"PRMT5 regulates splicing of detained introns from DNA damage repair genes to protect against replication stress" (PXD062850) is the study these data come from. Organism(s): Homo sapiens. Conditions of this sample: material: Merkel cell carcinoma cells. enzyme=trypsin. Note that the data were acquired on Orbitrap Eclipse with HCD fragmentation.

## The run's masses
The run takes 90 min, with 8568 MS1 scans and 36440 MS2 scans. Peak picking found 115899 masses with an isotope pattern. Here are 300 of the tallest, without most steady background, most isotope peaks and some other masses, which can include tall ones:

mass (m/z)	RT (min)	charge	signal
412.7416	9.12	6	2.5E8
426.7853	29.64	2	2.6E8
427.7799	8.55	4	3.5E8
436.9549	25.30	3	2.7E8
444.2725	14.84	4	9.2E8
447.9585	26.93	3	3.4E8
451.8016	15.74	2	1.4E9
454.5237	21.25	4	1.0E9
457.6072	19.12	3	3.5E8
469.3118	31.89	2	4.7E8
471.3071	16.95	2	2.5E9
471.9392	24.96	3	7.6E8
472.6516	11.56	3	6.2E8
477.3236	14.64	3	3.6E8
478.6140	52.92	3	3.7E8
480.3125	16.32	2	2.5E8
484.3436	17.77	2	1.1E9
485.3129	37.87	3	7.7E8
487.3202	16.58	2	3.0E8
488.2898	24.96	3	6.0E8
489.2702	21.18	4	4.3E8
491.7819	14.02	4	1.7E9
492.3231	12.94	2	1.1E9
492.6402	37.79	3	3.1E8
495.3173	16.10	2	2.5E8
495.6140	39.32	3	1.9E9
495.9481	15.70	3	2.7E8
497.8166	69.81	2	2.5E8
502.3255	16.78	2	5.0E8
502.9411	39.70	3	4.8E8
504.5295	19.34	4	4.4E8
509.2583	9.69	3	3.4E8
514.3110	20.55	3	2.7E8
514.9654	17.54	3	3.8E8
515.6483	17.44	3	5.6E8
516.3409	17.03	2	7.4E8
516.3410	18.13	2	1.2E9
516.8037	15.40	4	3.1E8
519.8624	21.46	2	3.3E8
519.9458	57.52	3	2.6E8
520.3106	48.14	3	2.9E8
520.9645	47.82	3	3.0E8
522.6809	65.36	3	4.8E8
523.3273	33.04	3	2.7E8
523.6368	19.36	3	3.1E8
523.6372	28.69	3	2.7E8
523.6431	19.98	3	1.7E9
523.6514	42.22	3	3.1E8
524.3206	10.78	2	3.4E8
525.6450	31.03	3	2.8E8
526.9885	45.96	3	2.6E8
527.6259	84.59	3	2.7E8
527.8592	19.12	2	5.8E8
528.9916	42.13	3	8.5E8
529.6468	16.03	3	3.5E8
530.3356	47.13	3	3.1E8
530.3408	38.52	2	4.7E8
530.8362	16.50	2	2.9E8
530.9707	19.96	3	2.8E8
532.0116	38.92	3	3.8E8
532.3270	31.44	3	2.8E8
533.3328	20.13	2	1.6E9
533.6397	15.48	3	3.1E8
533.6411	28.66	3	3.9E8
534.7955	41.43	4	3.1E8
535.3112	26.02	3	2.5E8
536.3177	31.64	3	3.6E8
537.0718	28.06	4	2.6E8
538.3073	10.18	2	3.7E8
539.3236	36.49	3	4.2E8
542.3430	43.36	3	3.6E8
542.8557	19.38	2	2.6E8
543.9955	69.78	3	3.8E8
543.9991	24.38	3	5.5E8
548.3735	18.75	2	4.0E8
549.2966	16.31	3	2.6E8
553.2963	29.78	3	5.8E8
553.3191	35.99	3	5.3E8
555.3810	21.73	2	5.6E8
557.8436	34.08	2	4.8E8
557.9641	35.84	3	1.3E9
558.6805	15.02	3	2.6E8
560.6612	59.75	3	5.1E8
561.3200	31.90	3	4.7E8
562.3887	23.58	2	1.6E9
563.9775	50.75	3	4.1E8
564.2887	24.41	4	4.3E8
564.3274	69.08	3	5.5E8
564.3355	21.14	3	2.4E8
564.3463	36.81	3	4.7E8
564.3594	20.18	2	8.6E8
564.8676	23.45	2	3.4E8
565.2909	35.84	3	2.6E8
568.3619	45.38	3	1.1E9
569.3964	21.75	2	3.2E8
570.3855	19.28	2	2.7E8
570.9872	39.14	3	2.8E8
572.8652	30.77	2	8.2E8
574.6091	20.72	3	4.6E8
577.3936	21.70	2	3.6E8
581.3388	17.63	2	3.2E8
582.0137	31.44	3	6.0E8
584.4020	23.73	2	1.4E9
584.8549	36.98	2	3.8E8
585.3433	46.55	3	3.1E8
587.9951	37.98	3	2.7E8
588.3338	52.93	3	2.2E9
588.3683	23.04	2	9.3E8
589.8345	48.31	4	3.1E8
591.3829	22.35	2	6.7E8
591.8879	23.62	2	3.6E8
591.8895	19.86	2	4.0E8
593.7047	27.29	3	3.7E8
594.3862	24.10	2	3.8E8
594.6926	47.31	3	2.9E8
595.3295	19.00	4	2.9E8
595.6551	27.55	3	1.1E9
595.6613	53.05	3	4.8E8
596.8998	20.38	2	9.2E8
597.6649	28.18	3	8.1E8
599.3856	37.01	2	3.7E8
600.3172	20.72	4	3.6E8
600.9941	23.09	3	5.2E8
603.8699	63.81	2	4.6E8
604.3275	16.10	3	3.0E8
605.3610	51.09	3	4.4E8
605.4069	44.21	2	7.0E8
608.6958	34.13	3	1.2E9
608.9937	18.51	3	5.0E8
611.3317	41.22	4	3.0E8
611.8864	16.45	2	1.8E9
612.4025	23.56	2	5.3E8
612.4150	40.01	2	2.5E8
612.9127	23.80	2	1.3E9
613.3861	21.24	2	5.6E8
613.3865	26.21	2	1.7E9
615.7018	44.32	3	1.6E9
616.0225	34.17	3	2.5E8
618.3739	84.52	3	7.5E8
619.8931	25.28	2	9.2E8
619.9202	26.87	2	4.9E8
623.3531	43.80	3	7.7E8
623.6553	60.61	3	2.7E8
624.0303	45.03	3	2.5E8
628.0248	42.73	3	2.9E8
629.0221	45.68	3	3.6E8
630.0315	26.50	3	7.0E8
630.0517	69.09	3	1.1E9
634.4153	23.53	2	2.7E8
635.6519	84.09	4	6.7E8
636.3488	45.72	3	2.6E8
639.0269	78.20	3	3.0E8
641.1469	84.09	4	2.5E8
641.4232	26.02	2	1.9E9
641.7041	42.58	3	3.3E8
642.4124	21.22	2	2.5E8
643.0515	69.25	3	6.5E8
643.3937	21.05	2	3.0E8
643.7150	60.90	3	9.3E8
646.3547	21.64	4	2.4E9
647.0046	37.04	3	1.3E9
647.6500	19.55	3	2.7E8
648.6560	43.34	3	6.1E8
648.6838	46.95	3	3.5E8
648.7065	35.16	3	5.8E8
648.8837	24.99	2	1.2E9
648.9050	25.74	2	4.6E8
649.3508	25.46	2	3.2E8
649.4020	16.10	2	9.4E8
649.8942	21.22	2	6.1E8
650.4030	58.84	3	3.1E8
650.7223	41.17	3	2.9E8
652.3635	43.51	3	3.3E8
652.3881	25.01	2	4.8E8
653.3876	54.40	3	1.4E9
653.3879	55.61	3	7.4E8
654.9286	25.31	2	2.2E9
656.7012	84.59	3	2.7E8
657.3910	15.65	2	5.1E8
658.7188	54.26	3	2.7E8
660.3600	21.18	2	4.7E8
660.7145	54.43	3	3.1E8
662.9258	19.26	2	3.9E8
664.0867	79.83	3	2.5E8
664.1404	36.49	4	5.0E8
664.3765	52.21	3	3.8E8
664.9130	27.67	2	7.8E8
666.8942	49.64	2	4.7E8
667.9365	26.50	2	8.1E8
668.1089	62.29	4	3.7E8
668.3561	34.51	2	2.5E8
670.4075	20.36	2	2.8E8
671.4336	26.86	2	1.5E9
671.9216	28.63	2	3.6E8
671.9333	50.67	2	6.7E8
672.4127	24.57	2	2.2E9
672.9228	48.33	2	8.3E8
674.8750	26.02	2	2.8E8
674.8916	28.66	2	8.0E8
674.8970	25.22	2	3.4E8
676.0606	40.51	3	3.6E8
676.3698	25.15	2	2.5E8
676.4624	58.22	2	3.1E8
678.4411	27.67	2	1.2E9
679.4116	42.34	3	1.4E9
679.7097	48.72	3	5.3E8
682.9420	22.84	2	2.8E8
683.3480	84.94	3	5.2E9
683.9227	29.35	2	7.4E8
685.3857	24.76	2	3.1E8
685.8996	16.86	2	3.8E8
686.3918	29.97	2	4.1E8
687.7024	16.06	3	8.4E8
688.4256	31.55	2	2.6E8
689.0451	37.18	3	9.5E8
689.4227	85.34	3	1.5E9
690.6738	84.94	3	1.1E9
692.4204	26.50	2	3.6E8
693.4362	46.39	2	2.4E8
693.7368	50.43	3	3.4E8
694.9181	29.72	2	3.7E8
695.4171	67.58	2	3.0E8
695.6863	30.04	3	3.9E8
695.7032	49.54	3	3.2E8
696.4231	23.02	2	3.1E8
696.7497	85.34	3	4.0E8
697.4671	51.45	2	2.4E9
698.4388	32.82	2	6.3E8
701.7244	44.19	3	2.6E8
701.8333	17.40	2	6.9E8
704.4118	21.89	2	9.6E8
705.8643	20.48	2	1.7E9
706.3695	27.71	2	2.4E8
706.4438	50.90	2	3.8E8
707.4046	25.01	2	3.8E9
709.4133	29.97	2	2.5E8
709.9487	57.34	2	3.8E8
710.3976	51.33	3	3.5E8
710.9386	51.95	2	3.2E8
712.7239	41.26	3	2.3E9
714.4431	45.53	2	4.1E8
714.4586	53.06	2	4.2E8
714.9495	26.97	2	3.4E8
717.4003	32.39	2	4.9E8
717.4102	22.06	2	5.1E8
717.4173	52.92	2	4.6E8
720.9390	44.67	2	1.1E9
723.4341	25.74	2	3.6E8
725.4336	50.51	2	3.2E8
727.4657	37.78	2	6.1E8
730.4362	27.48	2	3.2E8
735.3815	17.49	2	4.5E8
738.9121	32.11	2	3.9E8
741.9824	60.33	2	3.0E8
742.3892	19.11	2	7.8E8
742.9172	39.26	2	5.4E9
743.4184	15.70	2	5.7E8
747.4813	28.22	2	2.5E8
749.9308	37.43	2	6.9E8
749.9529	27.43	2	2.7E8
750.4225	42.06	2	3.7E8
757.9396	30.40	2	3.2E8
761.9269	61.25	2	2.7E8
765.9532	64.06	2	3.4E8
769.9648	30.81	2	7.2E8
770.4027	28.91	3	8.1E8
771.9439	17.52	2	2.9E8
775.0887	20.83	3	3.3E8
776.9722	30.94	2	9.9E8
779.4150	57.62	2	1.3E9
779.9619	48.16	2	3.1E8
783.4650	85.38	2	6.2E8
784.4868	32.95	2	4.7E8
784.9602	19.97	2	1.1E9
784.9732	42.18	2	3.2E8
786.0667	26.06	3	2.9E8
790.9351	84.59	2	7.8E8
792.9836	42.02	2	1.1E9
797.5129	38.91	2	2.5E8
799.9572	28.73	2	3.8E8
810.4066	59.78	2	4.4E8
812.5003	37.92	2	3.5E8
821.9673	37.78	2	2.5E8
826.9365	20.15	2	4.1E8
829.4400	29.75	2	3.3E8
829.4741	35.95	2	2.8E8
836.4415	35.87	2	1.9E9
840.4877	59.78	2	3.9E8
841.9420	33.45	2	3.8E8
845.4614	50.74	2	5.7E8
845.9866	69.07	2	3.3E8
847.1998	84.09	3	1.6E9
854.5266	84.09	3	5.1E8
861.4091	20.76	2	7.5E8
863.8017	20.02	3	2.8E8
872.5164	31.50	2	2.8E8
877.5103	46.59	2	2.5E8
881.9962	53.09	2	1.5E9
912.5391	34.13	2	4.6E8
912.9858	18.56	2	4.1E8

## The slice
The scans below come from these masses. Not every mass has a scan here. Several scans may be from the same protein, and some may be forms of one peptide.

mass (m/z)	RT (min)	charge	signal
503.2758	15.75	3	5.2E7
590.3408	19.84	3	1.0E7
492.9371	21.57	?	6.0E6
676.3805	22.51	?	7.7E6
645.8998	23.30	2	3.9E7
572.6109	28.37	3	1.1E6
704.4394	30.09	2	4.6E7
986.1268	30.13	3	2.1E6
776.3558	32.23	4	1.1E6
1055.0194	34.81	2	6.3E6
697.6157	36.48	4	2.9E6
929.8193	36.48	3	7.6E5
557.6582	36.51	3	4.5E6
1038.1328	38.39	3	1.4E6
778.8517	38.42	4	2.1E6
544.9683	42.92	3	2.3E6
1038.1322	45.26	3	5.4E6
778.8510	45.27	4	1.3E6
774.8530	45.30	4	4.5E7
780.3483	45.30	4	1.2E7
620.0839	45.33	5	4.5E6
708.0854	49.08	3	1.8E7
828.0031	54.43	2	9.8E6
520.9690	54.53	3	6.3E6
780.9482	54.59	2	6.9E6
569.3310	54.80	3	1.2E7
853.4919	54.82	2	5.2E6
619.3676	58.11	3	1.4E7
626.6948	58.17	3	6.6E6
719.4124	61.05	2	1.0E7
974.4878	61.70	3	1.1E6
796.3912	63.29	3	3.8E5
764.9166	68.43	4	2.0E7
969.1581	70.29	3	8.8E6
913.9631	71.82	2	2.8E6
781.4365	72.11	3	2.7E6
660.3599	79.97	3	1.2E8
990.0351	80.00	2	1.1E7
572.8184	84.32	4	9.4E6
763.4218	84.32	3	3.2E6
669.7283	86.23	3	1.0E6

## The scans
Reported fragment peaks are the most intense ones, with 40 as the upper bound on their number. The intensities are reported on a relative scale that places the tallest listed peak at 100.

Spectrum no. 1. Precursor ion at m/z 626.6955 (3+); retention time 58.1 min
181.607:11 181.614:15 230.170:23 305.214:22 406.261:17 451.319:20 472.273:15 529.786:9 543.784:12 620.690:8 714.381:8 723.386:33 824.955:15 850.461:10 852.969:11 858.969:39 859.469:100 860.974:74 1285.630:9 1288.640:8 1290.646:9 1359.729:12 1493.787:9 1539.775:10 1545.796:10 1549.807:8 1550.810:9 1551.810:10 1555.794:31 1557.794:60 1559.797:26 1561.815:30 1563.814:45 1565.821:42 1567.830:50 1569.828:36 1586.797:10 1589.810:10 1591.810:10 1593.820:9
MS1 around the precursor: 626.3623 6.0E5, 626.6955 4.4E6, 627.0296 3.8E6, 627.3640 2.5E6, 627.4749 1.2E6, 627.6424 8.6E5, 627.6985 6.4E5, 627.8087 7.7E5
Proposed peptide: [+304.2071]-TISSLEEIVEK[+304.2071] with a sodium ion in place of a proton (+21.982 Da) (unlocalised)
Certainty: 0.30
Other contenders: none close
Peak annotations: 305.21 = intact tag; 451.32 = y1; 406.26 = b1; 472.27 = y5^2; 1359.73 = y9; 620.69 = parent-18^3

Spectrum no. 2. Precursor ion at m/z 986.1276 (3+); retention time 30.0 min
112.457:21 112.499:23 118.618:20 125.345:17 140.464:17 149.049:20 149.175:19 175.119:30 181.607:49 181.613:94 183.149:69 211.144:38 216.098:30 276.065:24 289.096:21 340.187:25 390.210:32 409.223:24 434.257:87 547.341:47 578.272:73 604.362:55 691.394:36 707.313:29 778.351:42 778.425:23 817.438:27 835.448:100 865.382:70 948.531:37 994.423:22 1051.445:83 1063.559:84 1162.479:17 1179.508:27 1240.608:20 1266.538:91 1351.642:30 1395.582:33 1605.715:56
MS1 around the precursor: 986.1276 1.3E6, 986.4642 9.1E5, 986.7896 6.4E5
Proposed peptide: [+304.2071]-ELGSSGLDC[+57.0215]QPLESQGESAEGMSQR
Certainty: 0.99
Other contenders: none close
Peak annotations: 835.45 = b6; 1266.54 = y12; 434.26 = b1; 1063.56 = b8; 1051.45 = y10; 578.27 = y5; 865.38 = y8; 183.15 = PL-28 internal; 1605.72 = y15; 604.36 = b3; 547.34 = b2; 778.35 = y7; 211.14 = PL internal; 948.53 = b7; 691.39 = b4; 1395.58 = y13; 390.21 = y3; 1351.64 = b10; 216.10 = SQ internal; 175.12 = y1; 707.31 = y6; 1179.51 = y11; 817.44 = b6-18; 340.19 = PLE internal; 276.07 = DC[+57.0215] internal; 778.43 = b5; 994.42 = y9; 289.10 = C[+57.0215]Q internal; 1162.48 = y11-17

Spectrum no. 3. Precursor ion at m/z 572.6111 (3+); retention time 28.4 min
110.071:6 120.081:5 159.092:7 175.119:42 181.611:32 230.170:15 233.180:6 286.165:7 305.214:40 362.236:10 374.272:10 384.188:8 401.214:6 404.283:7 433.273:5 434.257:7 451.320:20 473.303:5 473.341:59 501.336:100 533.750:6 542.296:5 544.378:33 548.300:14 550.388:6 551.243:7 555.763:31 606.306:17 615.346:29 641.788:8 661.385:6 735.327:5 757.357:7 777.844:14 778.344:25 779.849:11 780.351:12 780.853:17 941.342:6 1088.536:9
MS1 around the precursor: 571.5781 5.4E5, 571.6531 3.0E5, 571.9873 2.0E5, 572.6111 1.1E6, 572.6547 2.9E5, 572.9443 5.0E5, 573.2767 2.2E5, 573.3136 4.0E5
Proposed peptide: [+304.2071]-EGDTAWDLTPER with a sodium ion in place of a proton (+21.982 Da); the site is not settled
Certainty: 0.40
Other contenders: none close
Peak annotations: 175.12 = y1; 305.21 = intact tag; 555.76 = y9^2; 615.35 = y5; 606.31 = b3; 641.79 = y11^2; 384.19 = y3-17; 159.09 = imm(W); 434.26 = b1; 401.21 = y3; 735.33 = y6-17

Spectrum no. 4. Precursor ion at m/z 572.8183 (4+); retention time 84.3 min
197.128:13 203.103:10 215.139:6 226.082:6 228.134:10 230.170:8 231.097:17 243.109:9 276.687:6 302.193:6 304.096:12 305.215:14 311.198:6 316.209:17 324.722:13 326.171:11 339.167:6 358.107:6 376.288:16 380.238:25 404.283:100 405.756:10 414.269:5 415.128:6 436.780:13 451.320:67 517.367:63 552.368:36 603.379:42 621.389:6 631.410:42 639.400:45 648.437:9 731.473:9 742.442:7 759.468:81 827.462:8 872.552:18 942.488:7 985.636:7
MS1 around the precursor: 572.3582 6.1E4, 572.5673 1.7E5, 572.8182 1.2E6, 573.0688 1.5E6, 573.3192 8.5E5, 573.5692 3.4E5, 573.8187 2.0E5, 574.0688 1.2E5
Proposed peptide: [+304.2071]-VINQILTEMDGMSTK[+304.2071]
Certainty: 0.99
Other contenders: none close
Peak annotations: 404.28 = b1; 759.47 = b4; 451.32 = y1; 517.37 = b2; 639.40 = y3; 631.41 = b3; 552.37 = y2; 872.55 = b5; 231.10 = TE internal; 376.29 = a1; 305.22 = intact tag; 197.13 = LT-18 internal; 304.10 = MDG internal; 228.13 = IN internal; 203.10 = TE-28 internal; 731.47 = a4; 243.11 = NQ internal; 827.46 = y5; 742.44 = b4-17; 985.64 = b6; 942.49 = y6; 276.69 = y2^2; 311.20 = y3-18^2; 621.39 = y3-18; 215.14 = LT internal

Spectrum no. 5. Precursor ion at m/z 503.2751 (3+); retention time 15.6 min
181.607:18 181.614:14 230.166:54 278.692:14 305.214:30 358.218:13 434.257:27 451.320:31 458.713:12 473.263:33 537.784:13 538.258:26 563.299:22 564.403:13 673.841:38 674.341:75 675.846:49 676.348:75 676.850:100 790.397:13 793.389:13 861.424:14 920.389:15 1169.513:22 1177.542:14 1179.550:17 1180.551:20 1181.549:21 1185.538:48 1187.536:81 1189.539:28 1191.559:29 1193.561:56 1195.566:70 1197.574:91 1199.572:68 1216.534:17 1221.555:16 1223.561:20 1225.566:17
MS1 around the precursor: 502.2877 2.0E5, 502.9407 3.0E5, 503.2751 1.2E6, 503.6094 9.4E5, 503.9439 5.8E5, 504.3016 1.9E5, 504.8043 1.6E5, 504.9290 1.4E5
Proposed peptide: [+304.2071]-EETEELK[+304.2071] with a sodium ion in place of a proton (+21.982 Da); the site is not settled
Certainty: 0.40
Other contenders: none close
Peak annotations: 473.26 = y5^2; 451.32 = y1; 305.21 = intact tag; 434.26 = b1; 563.30 = b2; 564.40 = y2; 537.78 = y6^2; 793.39 = b4; 358.22 = y3^2

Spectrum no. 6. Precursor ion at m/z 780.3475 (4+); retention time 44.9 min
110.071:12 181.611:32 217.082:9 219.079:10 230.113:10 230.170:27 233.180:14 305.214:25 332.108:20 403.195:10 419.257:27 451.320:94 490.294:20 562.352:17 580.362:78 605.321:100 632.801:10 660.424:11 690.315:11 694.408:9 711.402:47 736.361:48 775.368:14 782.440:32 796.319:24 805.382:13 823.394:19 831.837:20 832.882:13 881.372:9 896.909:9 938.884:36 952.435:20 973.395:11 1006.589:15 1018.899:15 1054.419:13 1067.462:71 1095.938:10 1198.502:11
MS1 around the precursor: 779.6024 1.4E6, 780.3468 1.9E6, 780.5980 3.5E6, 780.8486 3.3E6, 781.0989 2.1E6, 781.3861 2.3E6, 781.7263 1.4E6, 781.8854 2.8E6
Proposed peptide: no confident match

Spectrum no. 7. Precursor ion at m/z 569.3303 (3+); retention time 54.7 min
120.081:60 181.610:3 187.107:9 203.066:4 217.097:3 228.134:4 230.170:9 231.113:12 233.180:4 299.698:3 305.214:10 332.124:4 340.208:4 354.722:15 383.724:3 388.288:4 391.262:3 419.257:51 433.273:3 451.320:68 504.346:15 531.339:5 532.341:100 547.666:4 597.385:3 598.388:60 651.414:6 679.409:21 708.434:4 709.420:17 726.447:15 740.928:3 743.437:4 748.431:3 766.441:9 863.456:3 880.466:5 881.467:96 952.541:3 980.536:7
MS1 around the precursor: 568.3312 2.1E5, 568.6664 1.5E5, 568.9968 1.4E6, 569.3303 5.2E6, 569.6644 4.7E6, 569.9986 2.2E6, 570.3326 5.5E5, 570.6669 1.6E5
Proposed peptide: [+304.2071]-NLFSDVQFK[+304.2071]
Certainty: 0.99
Other contenders: none close
Peak annotations: 532.34 = b2; 881.47 = b5; 451.32 = y1; 120.08 = imm(F); 598.39 = y2; 419.26 = b1; 679.41 = b3; 709.42 = y3-17; 504.35 = a2; 726.45 = y3; 305.21 = intact tag; 766.44 = b4; 980.54 = b6; 651.41 = a3; 203.07 = SD internal; 708.43 = y3-18; 228.13 = VQ internal; 863.46 = b5-18; 952.54 = a6; 748.43 = b4-18; 391.26 = a1; 299.70 = y2^2

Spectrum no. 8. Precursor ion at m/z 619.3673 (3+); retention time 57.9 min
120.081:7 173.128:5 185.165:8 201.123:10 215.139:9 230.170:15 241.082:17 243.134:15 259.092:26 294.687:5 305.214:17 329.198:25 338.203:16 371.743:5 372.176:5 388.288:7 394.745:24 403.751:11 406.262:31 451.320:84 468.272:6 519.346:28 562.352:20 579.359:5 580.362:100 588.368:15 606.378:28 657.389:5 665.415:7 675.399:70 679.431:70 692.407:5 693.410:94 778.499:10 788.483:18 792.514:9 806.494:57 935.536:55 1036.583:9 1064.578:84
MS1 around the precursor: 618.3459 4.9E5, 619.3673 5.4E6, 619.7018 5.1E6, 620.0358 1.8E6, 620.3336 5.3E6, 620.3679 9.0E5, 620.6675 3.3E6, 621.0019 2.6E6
Proposed peptide: [+304.2071]-TISSLEEIVEK[+304.2071]
Certainty: 0.99
Other contenders: none close
Peak annotations: 580.36 = y2; 693.41 = b4; 451.32 = y1; 1064.58 = b7; 675.40 = b4-18; 679.43 = y3; 806.49 = b5; 935.54 = b6; 406.26 = b1; 519.35 = b2; 606.38 = b3; 259.09 = EE internal; 562.35 = y2-18; 788.48 = b5-18; 305.21 = intact tag; 241.08 = EE-18 internal; 243.13 = LE internal; 588.37 = b3-18; 778.50 = a5; 201.12 = IS internal; 215.14 = LE-28 internal; 792.51 = y4; 1036.58 = a7; 665.42 = a4; 173.13 = IS-28 internal; 372.18 = LEE internal

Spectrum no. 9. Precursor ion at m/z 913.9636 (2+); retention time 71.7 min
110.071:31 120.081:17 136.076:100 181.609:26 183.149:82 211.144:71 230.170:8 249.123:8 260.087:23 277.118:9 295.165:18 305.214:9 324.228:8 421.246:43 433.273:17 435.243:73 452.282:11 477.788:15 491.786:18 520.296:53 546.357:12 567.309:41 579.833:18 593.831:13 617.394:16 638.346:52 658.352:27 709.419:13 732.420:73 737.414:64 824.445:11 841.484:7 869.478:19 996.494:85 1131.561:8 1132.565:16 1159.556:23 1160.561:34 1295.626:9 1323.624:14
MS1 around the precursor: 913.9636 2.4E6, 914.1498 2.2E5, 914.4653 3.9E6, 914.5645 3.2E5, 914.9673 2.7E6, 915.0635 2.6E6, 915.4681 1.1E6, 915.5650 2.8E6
Proposed peptide: [+304.2071]-FDAVSGDYYPIIY
Certainty: 0.99
Other contenders: none close
Peak annotations: 136.08 = imm(Y); 996.49 = b7; 737.41 = b4; 638.35 = b3; 567.31 = b2; 1159.56 = b8; 260.09 = SGD internal; 295.17 = y2; 120.08 = imm(F); 709.42 = a4; 824.45 = b5; 452.28 = b1; 305.21 = intact tag; 324.23 = PII internal; 1131.56 = a8

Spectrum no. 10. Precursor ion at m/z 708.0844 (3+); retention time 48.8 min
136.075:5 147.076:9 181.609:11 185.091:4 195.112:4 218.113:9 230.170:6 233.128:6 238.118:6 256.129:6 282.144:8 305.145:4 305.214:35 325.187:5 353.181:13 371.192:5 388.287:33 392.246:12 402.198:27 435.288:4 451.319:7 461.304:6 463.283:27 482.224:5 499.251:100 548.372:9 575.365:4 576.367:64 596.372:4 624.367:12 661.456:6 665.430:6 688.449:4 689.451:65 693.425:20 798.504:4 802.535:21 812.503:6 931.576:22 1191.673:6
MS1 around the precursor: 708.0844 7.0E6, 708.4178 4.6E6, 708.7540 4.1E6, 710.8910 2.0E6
Proposed peptide: [+304.2071]-SALLLEPYK[+304.2071]PPSAQ
Certainty: 0.99
Other contenders: none close
Peak annotations: 499.25 = y5; 689.45 = b4; 576.37 = b3; 305.21 = intact tag; 402.20 = y4; 463.28 = b2; 931.58 = b6; 802.54 = b5; 693.43 = PYK[+304.2071] internal; 353.18 = PPSA internal; 392.25 = b1; 147.08 = y1; 218.11 = y2; 548.37 = a3; 282.14 = PPS internal; 661.46 = a4; 238.12 = PSA-18 internal; 256.13 = PSA internal; 812.50 = b9^2; 482.22 = y5-17; 136.08 = imm(Y); 185.09 = PS internal; 596.37 = YK[+304.2071] internal; 195.11 = PP internal; 435.29 = a2; 305.15 = y3

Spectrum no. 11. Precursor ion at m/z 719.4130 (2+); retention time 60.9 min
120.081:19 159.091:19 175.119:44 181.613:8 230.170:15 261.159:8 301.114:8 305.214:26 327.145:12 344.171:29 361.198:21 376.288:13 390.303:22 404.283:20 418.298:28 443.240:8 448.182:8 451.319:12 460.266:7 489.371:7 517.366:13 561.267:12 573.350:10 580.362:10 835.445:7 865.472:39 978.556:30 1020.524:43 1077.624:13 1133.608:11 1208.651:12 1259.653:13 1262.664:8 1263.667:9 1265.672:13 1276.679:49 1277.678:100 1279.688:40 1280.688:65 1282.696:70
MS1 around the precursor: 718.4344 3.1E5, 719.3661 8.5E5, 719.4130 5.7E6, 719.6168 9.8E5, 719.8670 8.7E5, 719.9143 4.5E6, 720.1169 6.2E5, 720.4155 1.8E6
Proposed peptide: [+304.2071]-IGGADFLVWR
Certainty: 0.99
Other contenders: none close
Peak annotations: 175.12 = y1; 1020.52 = y9; 865.47 = b6; 978.56 = b7; 344.17 = y2-17; 418.30 = b1; 305.21 = intact tag; 390.30 = a1; 361.20 = y2; 159.09 = imm(W); 120.08 = imm(F); 1077.62 = b8; 573.35 = y4; 443.24 = y3-17; 301.11 = GGAD internal; 835.45 = y6; 460.27 = y3

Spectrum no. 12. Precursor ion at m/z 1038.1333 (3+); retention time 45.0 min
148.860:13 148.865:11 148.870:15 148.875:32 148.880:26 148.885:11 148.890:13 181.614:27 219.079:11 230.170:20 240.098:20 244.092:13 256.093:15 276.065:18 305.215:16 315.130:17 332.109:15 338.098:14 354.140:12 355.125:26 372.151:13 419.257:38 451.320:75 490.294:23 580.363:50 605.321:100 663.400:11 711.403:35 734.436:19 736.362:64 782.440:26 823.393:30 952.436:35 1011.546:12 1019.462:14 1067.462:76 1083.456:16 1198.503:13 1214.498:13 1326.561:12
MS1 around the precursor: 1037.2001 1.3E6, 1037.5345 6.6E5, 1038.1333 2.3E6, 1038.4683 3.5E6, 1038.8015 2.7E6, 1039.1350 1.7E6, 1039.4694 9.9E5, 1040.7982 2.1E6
Proposed peptide: [+304.2071]-NADMSEDM[+15.9949]QQDAVDC[+57.0215]ATQAMEK[+304.2071]
Certainty: 0.99
Other contenders: none close
Peak annotations: 605.32 = b3; 1067.46 = b7; 451.32 = y1; 736.36 = b4; 580.36 = y2; 419.26 = b1; 711.40 = y3; 952.44 = b6; 823.39 = b5; 782.44 = y4; 490.29 = b2; 276.07 = DC[+57.0215] internal; 315.13 = QDA internal; 305.22 = intact tag; 332.11 = SED internal; 244.09 = QD internal; 1214.50 = b8; 372.15 = QQD internal; 1011.55 = y6; 219.08 = MS internal

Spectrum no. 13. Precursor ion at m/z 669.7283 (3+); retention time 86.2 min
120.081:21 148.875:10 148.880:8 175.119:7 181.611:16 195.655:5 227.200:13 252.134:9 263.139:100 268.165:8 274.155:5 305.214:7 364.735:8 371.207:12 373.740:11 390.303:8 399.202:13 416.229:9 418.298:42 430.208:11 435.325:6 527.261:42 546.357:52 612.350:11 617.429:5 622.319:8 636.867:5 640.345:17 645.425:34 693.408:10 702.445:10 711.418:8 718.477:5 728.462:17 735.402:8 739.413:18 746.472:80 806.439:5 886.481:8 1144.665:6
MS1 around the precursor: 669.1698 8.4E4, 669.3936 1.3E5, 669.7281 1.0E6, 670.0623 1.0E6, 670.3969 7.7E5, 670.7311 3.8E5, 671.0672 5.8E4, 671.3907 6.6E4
Proposed peptide: [+304.2071]-IQVTPPGFQLVFLPF
Certainty: 0.90
Other contenders: none close
Peak annotations: 263.14 = y2; 746.47 = b4; 546.36 = b2; 418.30 = b1; 527.26 = PPGFQ internal; 645.43 = b3; 120.08 = imm(F); 640.35 = PPGFQL internal; 728.46 = b4-18; 399.20 = PPGF internal; 430.21 = PGFQ internal; 252.13 = PPG internal; 390.30 = a1; 305.21 = intact tag; 1144.67 = b8; 617.43 = a3; 718.48 = a4

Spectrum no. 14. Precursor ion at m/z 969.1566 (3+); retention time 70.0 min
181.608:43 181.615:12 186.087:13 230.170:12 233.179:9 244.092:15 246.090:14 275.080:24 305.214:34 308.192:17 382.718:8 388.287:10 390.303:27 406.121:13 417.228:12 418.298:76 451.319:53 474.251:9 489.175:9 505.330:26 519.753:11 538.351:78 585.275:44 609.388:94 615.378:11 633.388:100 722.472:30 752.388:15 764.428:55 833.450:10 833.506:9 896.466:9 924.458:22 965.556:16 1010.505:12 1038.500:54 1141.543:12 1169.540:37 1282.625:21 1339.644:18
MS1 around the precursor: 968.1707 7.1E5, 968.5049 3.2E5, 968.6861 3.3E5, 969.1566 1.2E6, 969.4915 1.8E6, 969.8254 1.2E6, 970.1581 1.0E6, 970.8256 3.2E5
Proposed peptide: [+304.2071]-ISQMC[+57.0215]NMLGLGDMNADQLASK[+304.2071]
Certainty: 0.99
Other contenders: none close
Peak annotations: 633.39 = b3; 609.39 = y3; 538.35 = y2; 418.30 = b1; 764.43 = b4; 1038.50 = b6; 451.32 = y1; 1169.54 = b7; 305.21 = intact tag; 722.47 = y4; 390.30 = a1; 505.33 = b2; 275.08 = C[+57.0215]N internal; 924.46 = b5; 1282.63 = b8; 1339.64 = b9; 965.56 = y6; 244.09 = DQ internal; 246.09 = NM internal; 406.12 = MC[+57.0215]N internal; 186.09 = NA internal; 1010.51 = a6; 1141.54 = a7; 615.38 = b3-18; 896.47 = a5; 833.51 = y5-17

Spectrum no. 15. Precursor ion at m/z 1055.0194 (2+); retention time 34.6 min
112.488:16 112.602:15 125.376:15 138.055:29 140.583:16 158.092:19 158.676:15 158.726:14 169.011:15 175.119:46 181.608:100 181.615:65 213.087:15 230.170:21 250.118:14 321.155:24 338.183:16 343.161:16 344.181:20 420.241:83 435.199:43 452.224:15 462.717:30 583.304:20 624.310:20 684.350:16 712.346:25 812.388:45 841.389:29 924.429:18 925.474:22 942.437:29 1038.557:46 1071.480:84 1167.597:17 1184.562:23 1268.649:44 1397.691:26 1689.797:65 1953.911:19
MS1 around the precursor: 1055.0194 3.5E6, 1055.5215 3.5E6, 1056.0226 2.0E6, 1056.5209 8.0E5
Proposed peptide: [+304.2071]-DYEETELISTTANYR
Certainty: 0.99
Other contenders: none close
Peak annotations: 1071.48 = b6; 420.24 = b1; 1689.80 = y14; 175.12 = y1; 1038.56 = y9; 812.39 = y7; 1268.65 = y11; 435.20 = y3-17; 942.44 = b5; 841.39 = b4; 1397.69 = y12; 712.35 = b3; 321.16 = y2-17; 1184.56 = b7; 925.47 = y8; 344.18 = TEL internal; 583.30 = b2; 624.31 = y5; 158.09 = y1-17; 924.43 = b5-18; 1167.60 = y10; 338.18 = y2; 684.35 = a3; 452.22 = y3

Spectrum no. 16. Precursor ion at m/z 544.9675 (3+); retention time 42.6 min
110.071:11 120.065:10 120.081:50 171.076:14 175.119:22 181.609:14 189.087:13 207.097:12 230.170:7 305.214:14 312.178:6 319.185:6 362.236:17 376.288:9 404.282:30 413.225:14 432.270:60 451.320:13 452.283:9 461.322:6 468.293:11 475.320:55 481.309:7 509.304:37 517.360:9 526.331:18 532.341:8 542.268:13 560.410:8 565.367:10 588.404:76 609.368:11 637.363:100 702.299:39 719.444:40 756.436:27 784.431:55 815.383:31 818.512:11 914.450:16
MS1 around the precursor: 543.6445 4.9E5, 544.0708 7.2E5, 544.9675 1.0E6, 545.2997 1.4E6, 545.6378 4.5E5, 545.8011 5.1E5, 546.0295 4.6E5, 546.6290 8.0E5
Proposed peptide: [+304.2071]-VALMVLC[+57.0215]ETHR
Certainty: 0.99
Other contenders: none close
Peak annotations: 588.40 = b3; 475.32 = b2; 719.44 = b4; 702.30 = y5; 815.38 = y6; 404.28 = b1; 175.12 = y1; 914.45 = y7; 413.23 = y3; 305.21 = intact tag; 542.27 = y4; 818.51 = b5; 110.07 = imm(H); 376.29 = a1; 560.41 = a3; 312.18 = y2

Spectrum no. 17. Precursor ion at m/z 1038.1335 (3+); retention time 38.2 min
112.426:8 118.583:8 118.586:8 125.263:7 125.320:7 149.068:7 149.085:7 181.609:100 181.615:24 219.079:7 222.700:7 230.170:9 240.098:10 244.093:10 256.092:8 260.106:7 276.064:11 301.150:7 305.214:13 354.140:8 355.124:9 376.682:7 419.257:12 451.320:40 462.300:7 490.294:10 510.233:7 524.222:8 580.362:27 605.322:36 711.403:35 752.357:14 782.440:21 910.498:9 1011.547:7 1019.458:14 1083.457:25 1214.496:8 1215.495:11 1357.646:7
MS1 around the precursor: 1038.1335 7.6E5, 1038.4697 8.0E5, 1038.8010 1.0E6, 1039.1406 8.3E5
Same precursor as scan 12, but 7 min earlier. A modification may sit on another residue here, which would move the fragments between the two sites. The peaks in common include that scan's b2, b3, b8, y1, y2, y3, y4 and y6.
Proposed peptide: [+304.2071]-NADM[+15.9949]SEDMQQDAVDC[+57.0215]ATQAMEK[+304.2071]
Certainty: 0.99
Other contenders: none close
Peak annotations: 451.32 = y1; 605.32 = b3; 711.40 = y3; 580.36 = y2; 1083.46 = b7; 782.44 = y4; 1019.46 = b7-64; 752.36 = b4; 305.21 = intact tag; 419.26 = b1; 276.06 = DC[+57.0215] internal; 1215.50 = b8 iso1; 244.09 = QD internal; 490.29 = b2; 910.50 = y5; 1214.50 = b8; 1357.65 = y9; 1011.55 = y6; 260.11 = MQ internal; 462.30 = a2; 301.15 = ATQ internal

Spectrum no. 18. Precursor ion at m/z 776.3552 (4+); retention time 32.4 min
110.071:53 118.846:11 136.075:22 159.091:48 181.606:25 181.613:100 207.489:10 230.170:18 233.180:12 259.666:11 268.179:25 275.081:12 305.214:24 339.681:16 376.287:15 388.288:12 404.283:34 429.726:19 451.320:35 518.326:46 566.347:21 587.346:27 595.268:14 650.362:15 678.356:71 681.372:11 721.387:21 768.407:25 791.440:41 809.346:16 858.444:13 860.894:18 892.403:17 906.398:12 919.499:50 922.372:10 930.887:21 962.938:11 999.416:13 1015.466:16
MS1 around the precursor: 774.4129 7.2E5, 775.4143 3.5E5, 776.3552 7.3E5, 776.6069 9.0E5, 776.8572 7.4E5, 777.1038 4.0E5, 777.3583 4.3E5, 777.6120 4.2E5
Proposed peptide: no reliable match

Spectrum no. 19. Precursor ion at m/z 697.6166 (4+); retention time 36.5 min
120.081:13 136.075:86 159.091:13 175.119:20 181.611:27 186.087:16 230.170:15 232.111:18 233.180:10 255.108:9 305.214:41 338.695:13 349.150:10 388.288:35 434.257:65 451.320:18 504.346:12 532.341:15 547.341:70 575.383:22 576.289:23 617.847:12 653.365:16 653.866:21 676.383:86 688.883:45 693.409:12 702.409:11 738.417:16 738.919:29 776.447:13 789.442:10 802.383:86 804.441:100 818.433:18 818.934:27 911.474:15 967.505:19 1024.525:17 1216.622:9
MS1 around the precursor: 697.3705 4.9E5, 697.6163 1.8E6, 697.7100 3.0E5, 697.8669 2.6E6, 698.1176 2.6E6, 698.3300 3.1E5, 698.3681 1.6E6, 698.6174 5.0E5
Proposed peptide: [+304.2071]-ELEQYGQC[+57.0215]VAAK[+304.2071]PESWQR
Certainty: 0.99
Other contenders: none close
Peak annotations: 804.44 = b4; 676.38 = b3; 136.08 = imm(Y); 802.38 = y6; 547.34 = b2; 434.26 = b1; 688.88 = y9^2; 305.21 = intact tag; 818.93 = y11^2 iso1; 576.29 = y4; 575.38 = AAK[+304.2071] internal; 653.87 = y8^2 iso1; 175.12 = y1; 967.51 = b5; 818.43 = y11^2; 1024.53 = b6; 653.37 = y8^2; 186.09 = GQ internal; 738.42 = y10^2; 776.45 = a4; 159.09 = imm(W); 504.35 = AK[+304.2071] internal; 617.85 = y7^2; 349.15 = QYG internal

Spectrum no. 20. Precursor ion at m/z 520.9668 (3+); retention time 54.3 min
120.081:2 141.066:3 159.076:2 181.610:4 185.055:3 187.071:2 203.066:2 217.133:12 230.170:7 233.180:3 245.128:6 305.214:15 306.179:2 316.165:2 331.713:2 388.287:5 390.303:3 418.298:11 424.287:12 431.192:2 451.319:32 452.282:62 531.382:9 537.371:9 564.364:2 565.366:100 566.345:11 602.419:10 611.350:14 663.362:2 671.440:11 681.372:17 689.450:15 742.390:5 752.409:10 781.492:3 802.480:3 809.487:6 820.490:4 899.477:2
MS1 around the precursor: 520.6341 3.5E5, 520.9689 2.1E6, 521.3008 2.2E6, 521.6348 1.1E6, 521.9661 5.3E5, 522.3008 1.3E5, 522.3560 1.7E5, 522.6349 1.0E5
Proposed peptide: [+304.2071]-FLPFADDK[+304.2071]
Certainty: 0.99
Other contenders: none close
Peak annotations: 565.37 = b2; 452.28 = b1; 451.32 = y1; 681.37 = y3; 305.21 = intact tag; 424.29 = a1; 217.13 = PF-28 internal; 566.35 = y2; 752.41 = y4; 537.37 = a2; 245.13 = PF internal; 809.49 = b4; 781.49 = a4; 316.17 = PFA internal; 899.48 = y5; 187.07 = AD internal; 431.19 = PFAD internal; 663.36 = y3-18; 159.08 = AD-28 internal; 120.08 = imm(F)

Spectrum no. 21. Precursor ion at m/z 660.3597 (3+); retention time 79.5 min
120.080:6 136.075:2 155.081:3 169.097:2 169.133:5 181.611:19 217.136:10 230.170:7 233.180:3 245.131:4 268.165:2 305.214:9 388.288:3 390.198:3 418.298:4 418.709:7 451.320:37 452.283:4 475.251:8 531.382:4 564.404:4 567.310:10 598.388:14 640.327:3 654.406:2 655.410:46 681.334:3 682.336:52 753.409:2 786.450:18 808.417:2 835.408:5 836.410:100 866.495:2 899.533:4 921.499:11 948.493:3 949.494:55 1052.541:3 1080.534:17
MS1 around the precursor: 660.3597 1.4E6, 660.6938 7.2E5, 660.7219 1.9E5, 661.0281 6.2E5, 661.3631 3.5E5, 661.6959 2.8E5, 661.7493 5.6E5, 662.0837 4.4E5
Proposed peptide: [+304.2071]-FDDPGLMLMGFK[+304.2071]
Certainty: 0.99
Other contenders: none close
Peak annotations: 836.41 = b5; 949.49 = b6; 682.34 = b3; 655.41 = y3; 451.32 = y1; 786.45 = y4; 1080.53 = b7; 598.39 = y2; 921.50 = a6; 567.31 = b2; 217.14 = LM-28 internal; 305.21 = intact tag; 120.08 = imm(F); 899.53 = y5; 452.28 = b1; 245.13 = LM internal; 155.08 = PG internal; 1052.54 = a7; 268.17 = PGL internal; 808.42 = a5

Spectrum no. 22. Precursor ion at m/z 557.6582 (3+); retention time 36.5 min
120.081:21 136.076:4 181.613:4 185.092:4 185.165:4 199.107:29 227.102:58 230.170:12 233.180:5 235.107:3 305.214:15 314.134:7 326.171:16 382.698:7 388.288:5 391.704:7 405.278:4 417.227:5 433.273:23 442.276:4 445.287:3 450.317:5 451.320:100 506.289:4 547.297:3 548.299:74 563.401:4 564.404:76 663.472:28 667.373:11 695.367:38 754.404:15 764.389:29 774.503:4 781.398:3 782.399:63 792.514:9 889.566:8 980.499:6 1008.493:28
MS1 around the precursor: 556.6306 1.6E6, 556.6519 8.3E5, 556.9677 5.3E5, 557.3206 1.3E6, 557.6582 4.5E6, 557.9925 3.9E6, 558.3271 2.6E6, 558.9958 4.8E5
Proposed peptide: [+304.2071]-QDFSPEVLK[+304.2071]
Certainty: 0.99
Other contenders: none close
Peak annotations: 451.32 = y1; 564.40 = y2; 548.30 = b2; 782.40 = b4; 227.10 = PE internal; 695.37 = b3; 199.11 = PE-28 internal; 764.39 = b4-18; 663.47 = y3; 1008.49 = b6; 433.27 = b1; 120.08 = imm(F); 326.17 = PEV internal; 754.40 = a4; 305.21 = intact tag; 667.37 = a3; 792.51 = y4; 889.57 = y5; 314.13 = SPE internal; 980.50 = a6; 185.09 = SP internal; 774.50 = y4-18; 405.28 = a1; 445.29 = y5^2; 235.11 = FS internal

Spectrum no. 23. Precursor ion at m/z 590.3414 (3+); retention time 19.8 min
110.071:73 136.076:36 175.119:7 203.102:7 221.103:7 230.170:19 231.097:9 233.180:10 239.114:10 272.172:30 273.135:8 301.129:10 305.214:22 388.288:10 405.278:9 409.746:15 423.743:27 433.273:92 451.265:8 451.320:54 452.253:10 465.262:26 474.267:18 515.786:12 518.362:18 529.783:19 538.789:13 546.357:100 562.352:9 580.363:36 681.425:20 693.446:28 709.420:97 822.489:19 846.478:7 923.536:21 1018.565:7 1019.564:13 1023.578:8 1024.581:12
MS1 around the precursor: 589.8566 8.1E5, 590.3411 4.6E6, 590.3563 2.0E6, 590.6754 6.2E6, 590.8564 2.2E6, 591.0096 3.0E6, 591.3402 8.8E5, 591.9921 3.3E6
Proposed peptide: [+304.2071]-QIYHTELEK[+304.2071]
Certainty: 0.99
Other contenders: none close
Peak annotations: 546.36 = b2; 709.42 = b3; 433.27 = b1; 110.07 = imm(H); 451.32 = y1; 580.36 = y2; 136.08 = imm(Y); 693.45 = y3; 423.74 = b4^2; 465.26 = b5-18^2; 305.21 = intact tag; 923.54 = y5; 681.43 = a3; 529.78 = b6-18^2; 822.49 = y4; 474.27 = b5^2; 518.36 = a2; 538.79 = b6^2; 301.13 = YH internal; 239.11 = HT internal; 405.28 = a1; 562.35 = y2-18; 231.10 = TE internal; 273.14 = YH-28 internal; 221.10 = HT-18 internal; 203.10 = TE-28 internal; 846.48 = b4

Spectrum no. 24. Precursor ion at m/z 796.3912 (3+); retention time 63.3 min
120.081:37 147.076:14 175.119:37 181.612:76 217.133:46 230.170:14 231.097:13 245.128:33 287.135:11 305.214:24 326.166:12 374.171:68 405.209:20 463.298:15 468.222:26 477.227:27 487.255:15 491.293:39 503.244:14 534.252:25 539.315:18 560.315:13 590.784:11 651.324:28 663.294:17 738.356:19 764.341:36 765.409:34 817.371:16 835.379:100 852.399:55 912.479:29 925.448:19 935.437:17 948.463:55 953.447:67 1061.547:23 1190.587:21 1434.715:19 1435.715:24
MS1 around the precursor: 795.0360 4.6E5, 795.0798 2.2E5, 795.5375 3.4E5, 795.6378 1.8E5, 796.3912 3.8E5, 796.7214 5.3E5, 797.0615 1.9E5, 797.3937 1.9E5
Proposed peptide: [+304.2071]-WC[+57.0215]SNTPFELIATEETER
Certainty: 0.99
Other contenders: none close
Peak annotations: 835.38 = y7; 374.17 = PFE internal; 953.45 = b5; 948.46 = y8; 852.40 = b4; 217.13 = PF-28 internal; 491.29 = b1; 175.12 = y1; 120.08 = imm(F); 764.34 = y6; 245.13 = PF internal; 651.32 = b2; 534.25 = y4; 305.21 = intact tag; 1435.72 = y12 iso1; 1061.55 = y9; 1190.59 = y10; 405.21 = y3; 1434.72 = y12; 738.36 = b3; 925.45 = a5; 663.29 = y5; 935.44 = b5-18; 817.37 = y7-18; 463.30 = a1; 487.26 = PFEL internal; 231.10 = TE internal; 287.14 = y2-17

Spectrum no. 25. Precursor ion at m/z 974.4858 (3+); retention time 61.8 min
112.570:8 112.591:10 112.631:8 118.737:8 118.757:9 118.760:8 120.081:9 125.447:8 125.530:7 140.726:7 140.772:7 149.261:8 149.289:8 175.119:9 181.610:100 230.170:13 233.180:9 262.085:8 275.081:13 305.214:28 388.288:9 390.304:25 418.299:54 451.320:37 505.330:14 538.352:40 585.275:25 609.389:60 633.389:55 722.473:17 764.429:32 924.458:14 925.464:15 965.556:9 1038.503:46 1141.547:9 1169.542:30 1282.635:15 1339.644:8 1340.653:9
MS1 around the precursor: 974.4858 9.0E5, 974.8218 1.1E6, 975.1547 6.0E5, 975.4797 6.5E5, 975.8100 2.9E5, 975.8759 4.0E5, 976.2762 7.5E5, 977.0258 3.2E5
Against scan 14, the neutral mass is about 15.99 Da heavier. Shared peaks include scan 14's b7, b8, b9, y1, y2, y3, y4 and y6.
Proposed peptide: [+304.2071]-ISQMC[+57.0215]NMLGLGDM[+15.9949]NADQLASK[+304.2071]
Certainty: 0.99
Other contenders: none close
Peak annotations: 609.39 = y3; 633.39 = b3; 418.30 = b1; 1038.50 = b6; 538.35 = y2; 451.32 = y1; 764.43 = b4; 1169.54 = b7; 305.21 = intact tag; 390.30 = a1; 722.47 = y4; 1282.64 = b8; 925.46 = b5 iso1; 924.46 = b5; 505.33 = b2; 275.08 = C[+57.0215]N internal; 965.56 = y6; 1141.55 = a7; 1340.65 = b9 iso1; 1339.64 = b9; 262.09 = M[+15.9949]N internal

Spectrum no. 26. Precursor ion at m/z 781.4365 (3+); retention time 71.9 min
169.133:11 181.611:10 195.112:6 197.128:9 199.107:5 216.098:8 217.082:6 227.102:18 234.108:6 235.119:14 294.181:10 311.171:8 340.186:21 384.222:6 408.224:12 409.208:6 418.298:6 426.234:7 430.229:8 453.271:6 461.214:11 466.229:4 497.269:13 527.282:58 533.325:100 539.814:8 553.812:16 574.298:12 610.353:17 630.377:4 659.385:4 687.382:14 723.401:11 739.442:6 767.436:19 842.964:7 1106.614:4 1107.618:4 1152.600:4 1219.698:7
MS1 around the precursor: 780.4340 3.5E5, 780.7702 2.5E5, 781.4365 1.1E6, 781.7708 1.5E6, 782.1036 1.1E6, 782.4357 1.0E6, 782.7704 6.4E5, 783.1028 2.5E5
Proposed peptide: [+304.2071]-LDPHPELLPELGSLPPVNT
Certainty: 0.99
Other contenders: none close
Peak annotations: 533.33 = b2; 527.28 = y5; 340.19 = PEL internal; 767.44 = b4; 227.10 = PE internal; 610.35 = b8^2; 553.81 = b7^2; 235.12 = PH internal; 687.38 = PHPELL internal; 497.27 = b6^2; 408.22 = PPVN internal; 574.30 = PHPEL internal; 169.13 = PV-28 internal; 723.40 = b10^2; 461.21 = PHPE internal; 294.18 = PPV internal; 197.13 = PV internal; 311.17 = PVN internal; 430.23 = y4; 216.10 = y2-18; 1219.70 = b8; 842.96 = b13-18^2; 195.11 = PP internal; 234.11 = y2; 217.08 = y2-17; 453.27 = PELL internal; 739.44 = a4; 418.30 = b1; 384.22 = b4^2; 199.11 = PE-28 internal; 630.38 = b3; 1107.62 = b7 iso1; 1106.61 = b7

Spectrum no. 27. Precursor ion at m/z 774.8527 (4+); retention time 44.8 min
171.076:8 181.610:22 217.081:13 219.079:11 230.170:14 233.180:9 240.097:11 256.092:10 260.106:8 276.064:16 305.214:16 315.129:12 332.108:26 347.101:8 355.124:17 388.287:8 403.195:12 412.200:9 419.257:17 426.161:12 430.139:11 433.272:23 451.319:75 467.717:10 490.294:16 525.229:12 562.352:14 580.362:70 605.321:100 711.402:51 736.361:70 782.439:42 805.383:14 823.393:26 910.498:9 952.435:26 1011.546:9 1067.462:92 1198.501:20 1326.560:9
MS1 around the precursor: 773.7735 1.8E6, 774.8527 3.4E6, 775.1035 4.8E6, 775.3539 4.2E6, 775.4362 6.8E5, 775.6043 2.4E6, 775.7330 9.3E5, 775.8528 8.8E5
Compared with scan 12, this peptide measures about 16.00 Da lighter. Shared peaks include that scan's b5, b6, b7, y1, y2, y3, y4 and y6. Shifted by that mass: scan 12's b8 to 1198.50.
Proposed peptide: [+304.2071]-NADMSEDMQQDAVDC[+57.0215]ATQAMEK[+304.2071]
Certainty: 0.99
Other contenders: none close
Peak annotations: 605.32 = b3; 1067.46 = b7; 451.32 = y1; 580.36 = y2; 736.36 = b4; 711.40 = y3; 782.44 = y4; 952.44 = b6; 823.39 = b5; 332.11 = SED internal; 1198.50 = b8; 419.26 = b1; 490.29 = b2; 276.06 = DC[+57.0215] internal; 305.21 = intact tag; 562.35 = y2-18; 805.38 = b5-18; 217.08 = SE internal; 315.13 = QDA internal; 219.08 = MS internal; 910.50 = y5; 1011.55 = y6; 1326.56 = b9; 260.11 = MQ internal; 347.10 = DC[+57.0215]A internal

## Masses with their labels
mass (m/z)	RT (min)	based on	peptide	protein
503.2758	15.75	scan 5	[+304.2071]-EETEELK[+304.2071] with a sodium ion in place of a proton (+21.982 Da) (unlocalised) (only a guess)	XRCC6, if the peptide is right
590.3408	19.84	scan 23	[+304.2071]-QIYHTELEK[+304.2071]	PBX1 (or a close relative)
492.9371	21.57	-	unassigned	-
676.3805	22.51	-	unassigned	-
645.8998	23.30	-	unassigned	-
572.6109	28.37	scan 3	[+304.2071]-EGDTAWDLTPER plus a sodium ion in place of a proton (+21.982 Da), site not determined (only a guess)	EHMT2, if the peptide is right
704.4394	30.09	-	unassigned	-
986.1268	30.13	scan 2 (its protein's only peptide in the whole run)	[+304.2071]-ELGSSGLDC[+57.0215]QPLESQGESAEGMSQR	ZNF7 (rests on one peptide)
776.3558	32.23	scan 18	unassigned	-
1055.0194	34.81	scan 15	[+304.2071]-DYEETELISTTANYR	IK
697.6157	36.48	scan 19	[+304.2071]-ELEQYGQC[+57.0215]VAAK[+304.2071]PESWQR	CHCHD5
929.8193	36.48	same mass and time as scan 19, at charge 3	[+304.2071]-ELEQYGQC[+57.0215]VAAK[+304.2071]PESWQR	CHCHD5
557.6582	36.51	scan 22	[+304.2071]-QDFSPEVLK[+304.2071]	RAB3GAP2
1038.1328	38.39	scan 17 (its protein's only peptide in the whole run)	[+304.2071]-NADM[+15.9949]SEDMQQDAVDC[+57.0215]ATQAMEK[+304.2071]	DYNLL2 (rests on one peptide)
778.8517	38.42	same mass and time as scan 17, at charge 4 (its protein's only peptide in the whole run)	[+304.2071]-NADM[+15.9949]SEDMQQDAVDC[+57.0215]ATQAMEK[+304.2071]	DYNLL2 (rests on one peptide)
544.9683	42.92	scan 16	[+304.2071]-VALMVLC[+57.0215]ETHR	EHMT2
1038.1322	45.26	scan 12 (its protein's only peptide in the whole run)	[+304.2071]-NADMSEDM[+15.9949]QQDAVDC[+57.0215]ATQAMEK[+304.2071]	DYNLL2 (rests on one peptide)
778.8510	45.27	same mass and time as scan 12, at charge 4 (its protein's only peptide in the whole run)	[+304.2071]-NADMSEDM[+15.9949]QQDAVDC[+57.0215]ATQAMEK[+304.2071]	DYNLL2 (rests on one peptide)
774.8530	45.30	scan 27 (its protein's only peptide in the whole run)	[+304.2071]-NADMSEDMQQDAVDC[+57.0215]ATQAMEK[+304.2071]	DYNLL2 (rests on one peptide)
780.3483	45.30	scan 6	unassigned	-
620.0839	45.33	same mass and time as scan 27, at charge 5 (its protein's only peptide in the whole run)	[+304.2071]-NADMSEDMQQDAVDC[+57.0215]ATQAMEK[+304.2071]	DYNLL2 (rests on one peptide)
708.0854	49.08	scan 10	[+304.2071]-SALLLEPYK[+304.2071]PPSAQ	GET3
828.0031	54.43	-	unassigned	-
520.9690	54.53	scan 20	[+304.2071]-FLPFADDK[+304.2071]	XRCC6
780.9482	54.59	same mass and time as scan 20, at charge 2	[+304.2071]-FLPFADDK[+304.2071]	XRCC6
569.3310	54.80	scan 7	[+304.2071]-NLFSDVQFK[+304.2071]	XRCC6
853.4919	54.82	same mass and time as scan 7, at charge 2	[+304.2071]-NLFSDVQFK[+304.2071]	XRCC6
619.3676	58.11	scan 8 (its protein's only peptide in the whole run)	[+304.2071]-TISSLEEIVEK[+304.2071]	TMEM192 (rests on one peptide)
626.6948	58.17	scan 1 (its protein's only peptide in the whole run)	[+304.2071]-TISSLEEIVEK[+304.2071] plus a sodium ion in place of a proton (+21.982 Da), site not determined (only a guess)	TMEM192, if the peptide is right (rests on one peptide)
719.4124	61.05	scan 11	[+304.2071]-IGGADFLVWR	LEMD3
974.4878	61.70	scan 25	[+304.2071]-ISQMC[+57.0215]NMLGLGDM[+15.9949]NADQLASK[+304.2071]	GET3
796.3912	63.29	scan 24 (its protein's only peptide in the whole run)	[+304.2071]-WC[+57.0215]SNTPFELIATEETER	MTURN (rests on one peptide)
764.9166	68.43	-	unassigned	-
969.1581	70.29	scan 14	[+304.2071]-ISQMC[+57.0215]NMLGLGDMNADQLASK[+304.2071]	GET3
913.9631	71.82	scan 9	[+304.2071]-FDAVSGDYYPIIY	CLPTM1
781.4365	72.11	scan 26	[+304.2071]-LDPHPELLPELGSLPPVNT	EHMT2
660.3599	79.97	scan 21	[+304.2071]-FDDPGLMLMGFK[+304.2071]	XRCC6
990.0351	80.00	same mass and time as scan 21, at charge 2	[+304.2071]-FDDPGLMLMGFK[+304.2071]	XRCC6
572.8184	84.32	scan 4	[+304.2071]-VINQILTEMDGMSTK[+304.2071]	VCP
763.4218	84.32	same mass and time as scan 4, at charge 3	[+304.2071]-VINQILTEMDGMSTK[+304.2071]	VCP
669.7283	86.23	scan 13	[+304.2071]-IQVTPPGFQLVFLPF	XRCC6

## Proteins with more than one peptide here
- Scans 7, 13, 20 and 21: 4 peptides of X-ray repair cross-complementing protein 6 (XRCC6, P12956). These scans cover residues 152-160, 340-351 and 425-443 of its 609 residues. Scan 5 may belong here too.
- Scans 10, 14 and 25: 2 peptides of ATPase GET3 (GET3, O43681). These scans cover residues 201-221 and 335-348 of its 348 residues.
- Scans 16 and 26: 2 peptides of Histone-lysine N-methyltransferase EHMT2 (EHMT2, Q96KQ7). These scans cover residues 475-485 and 1192-1210 of its 1210 residues. Scan 3 may belong here too.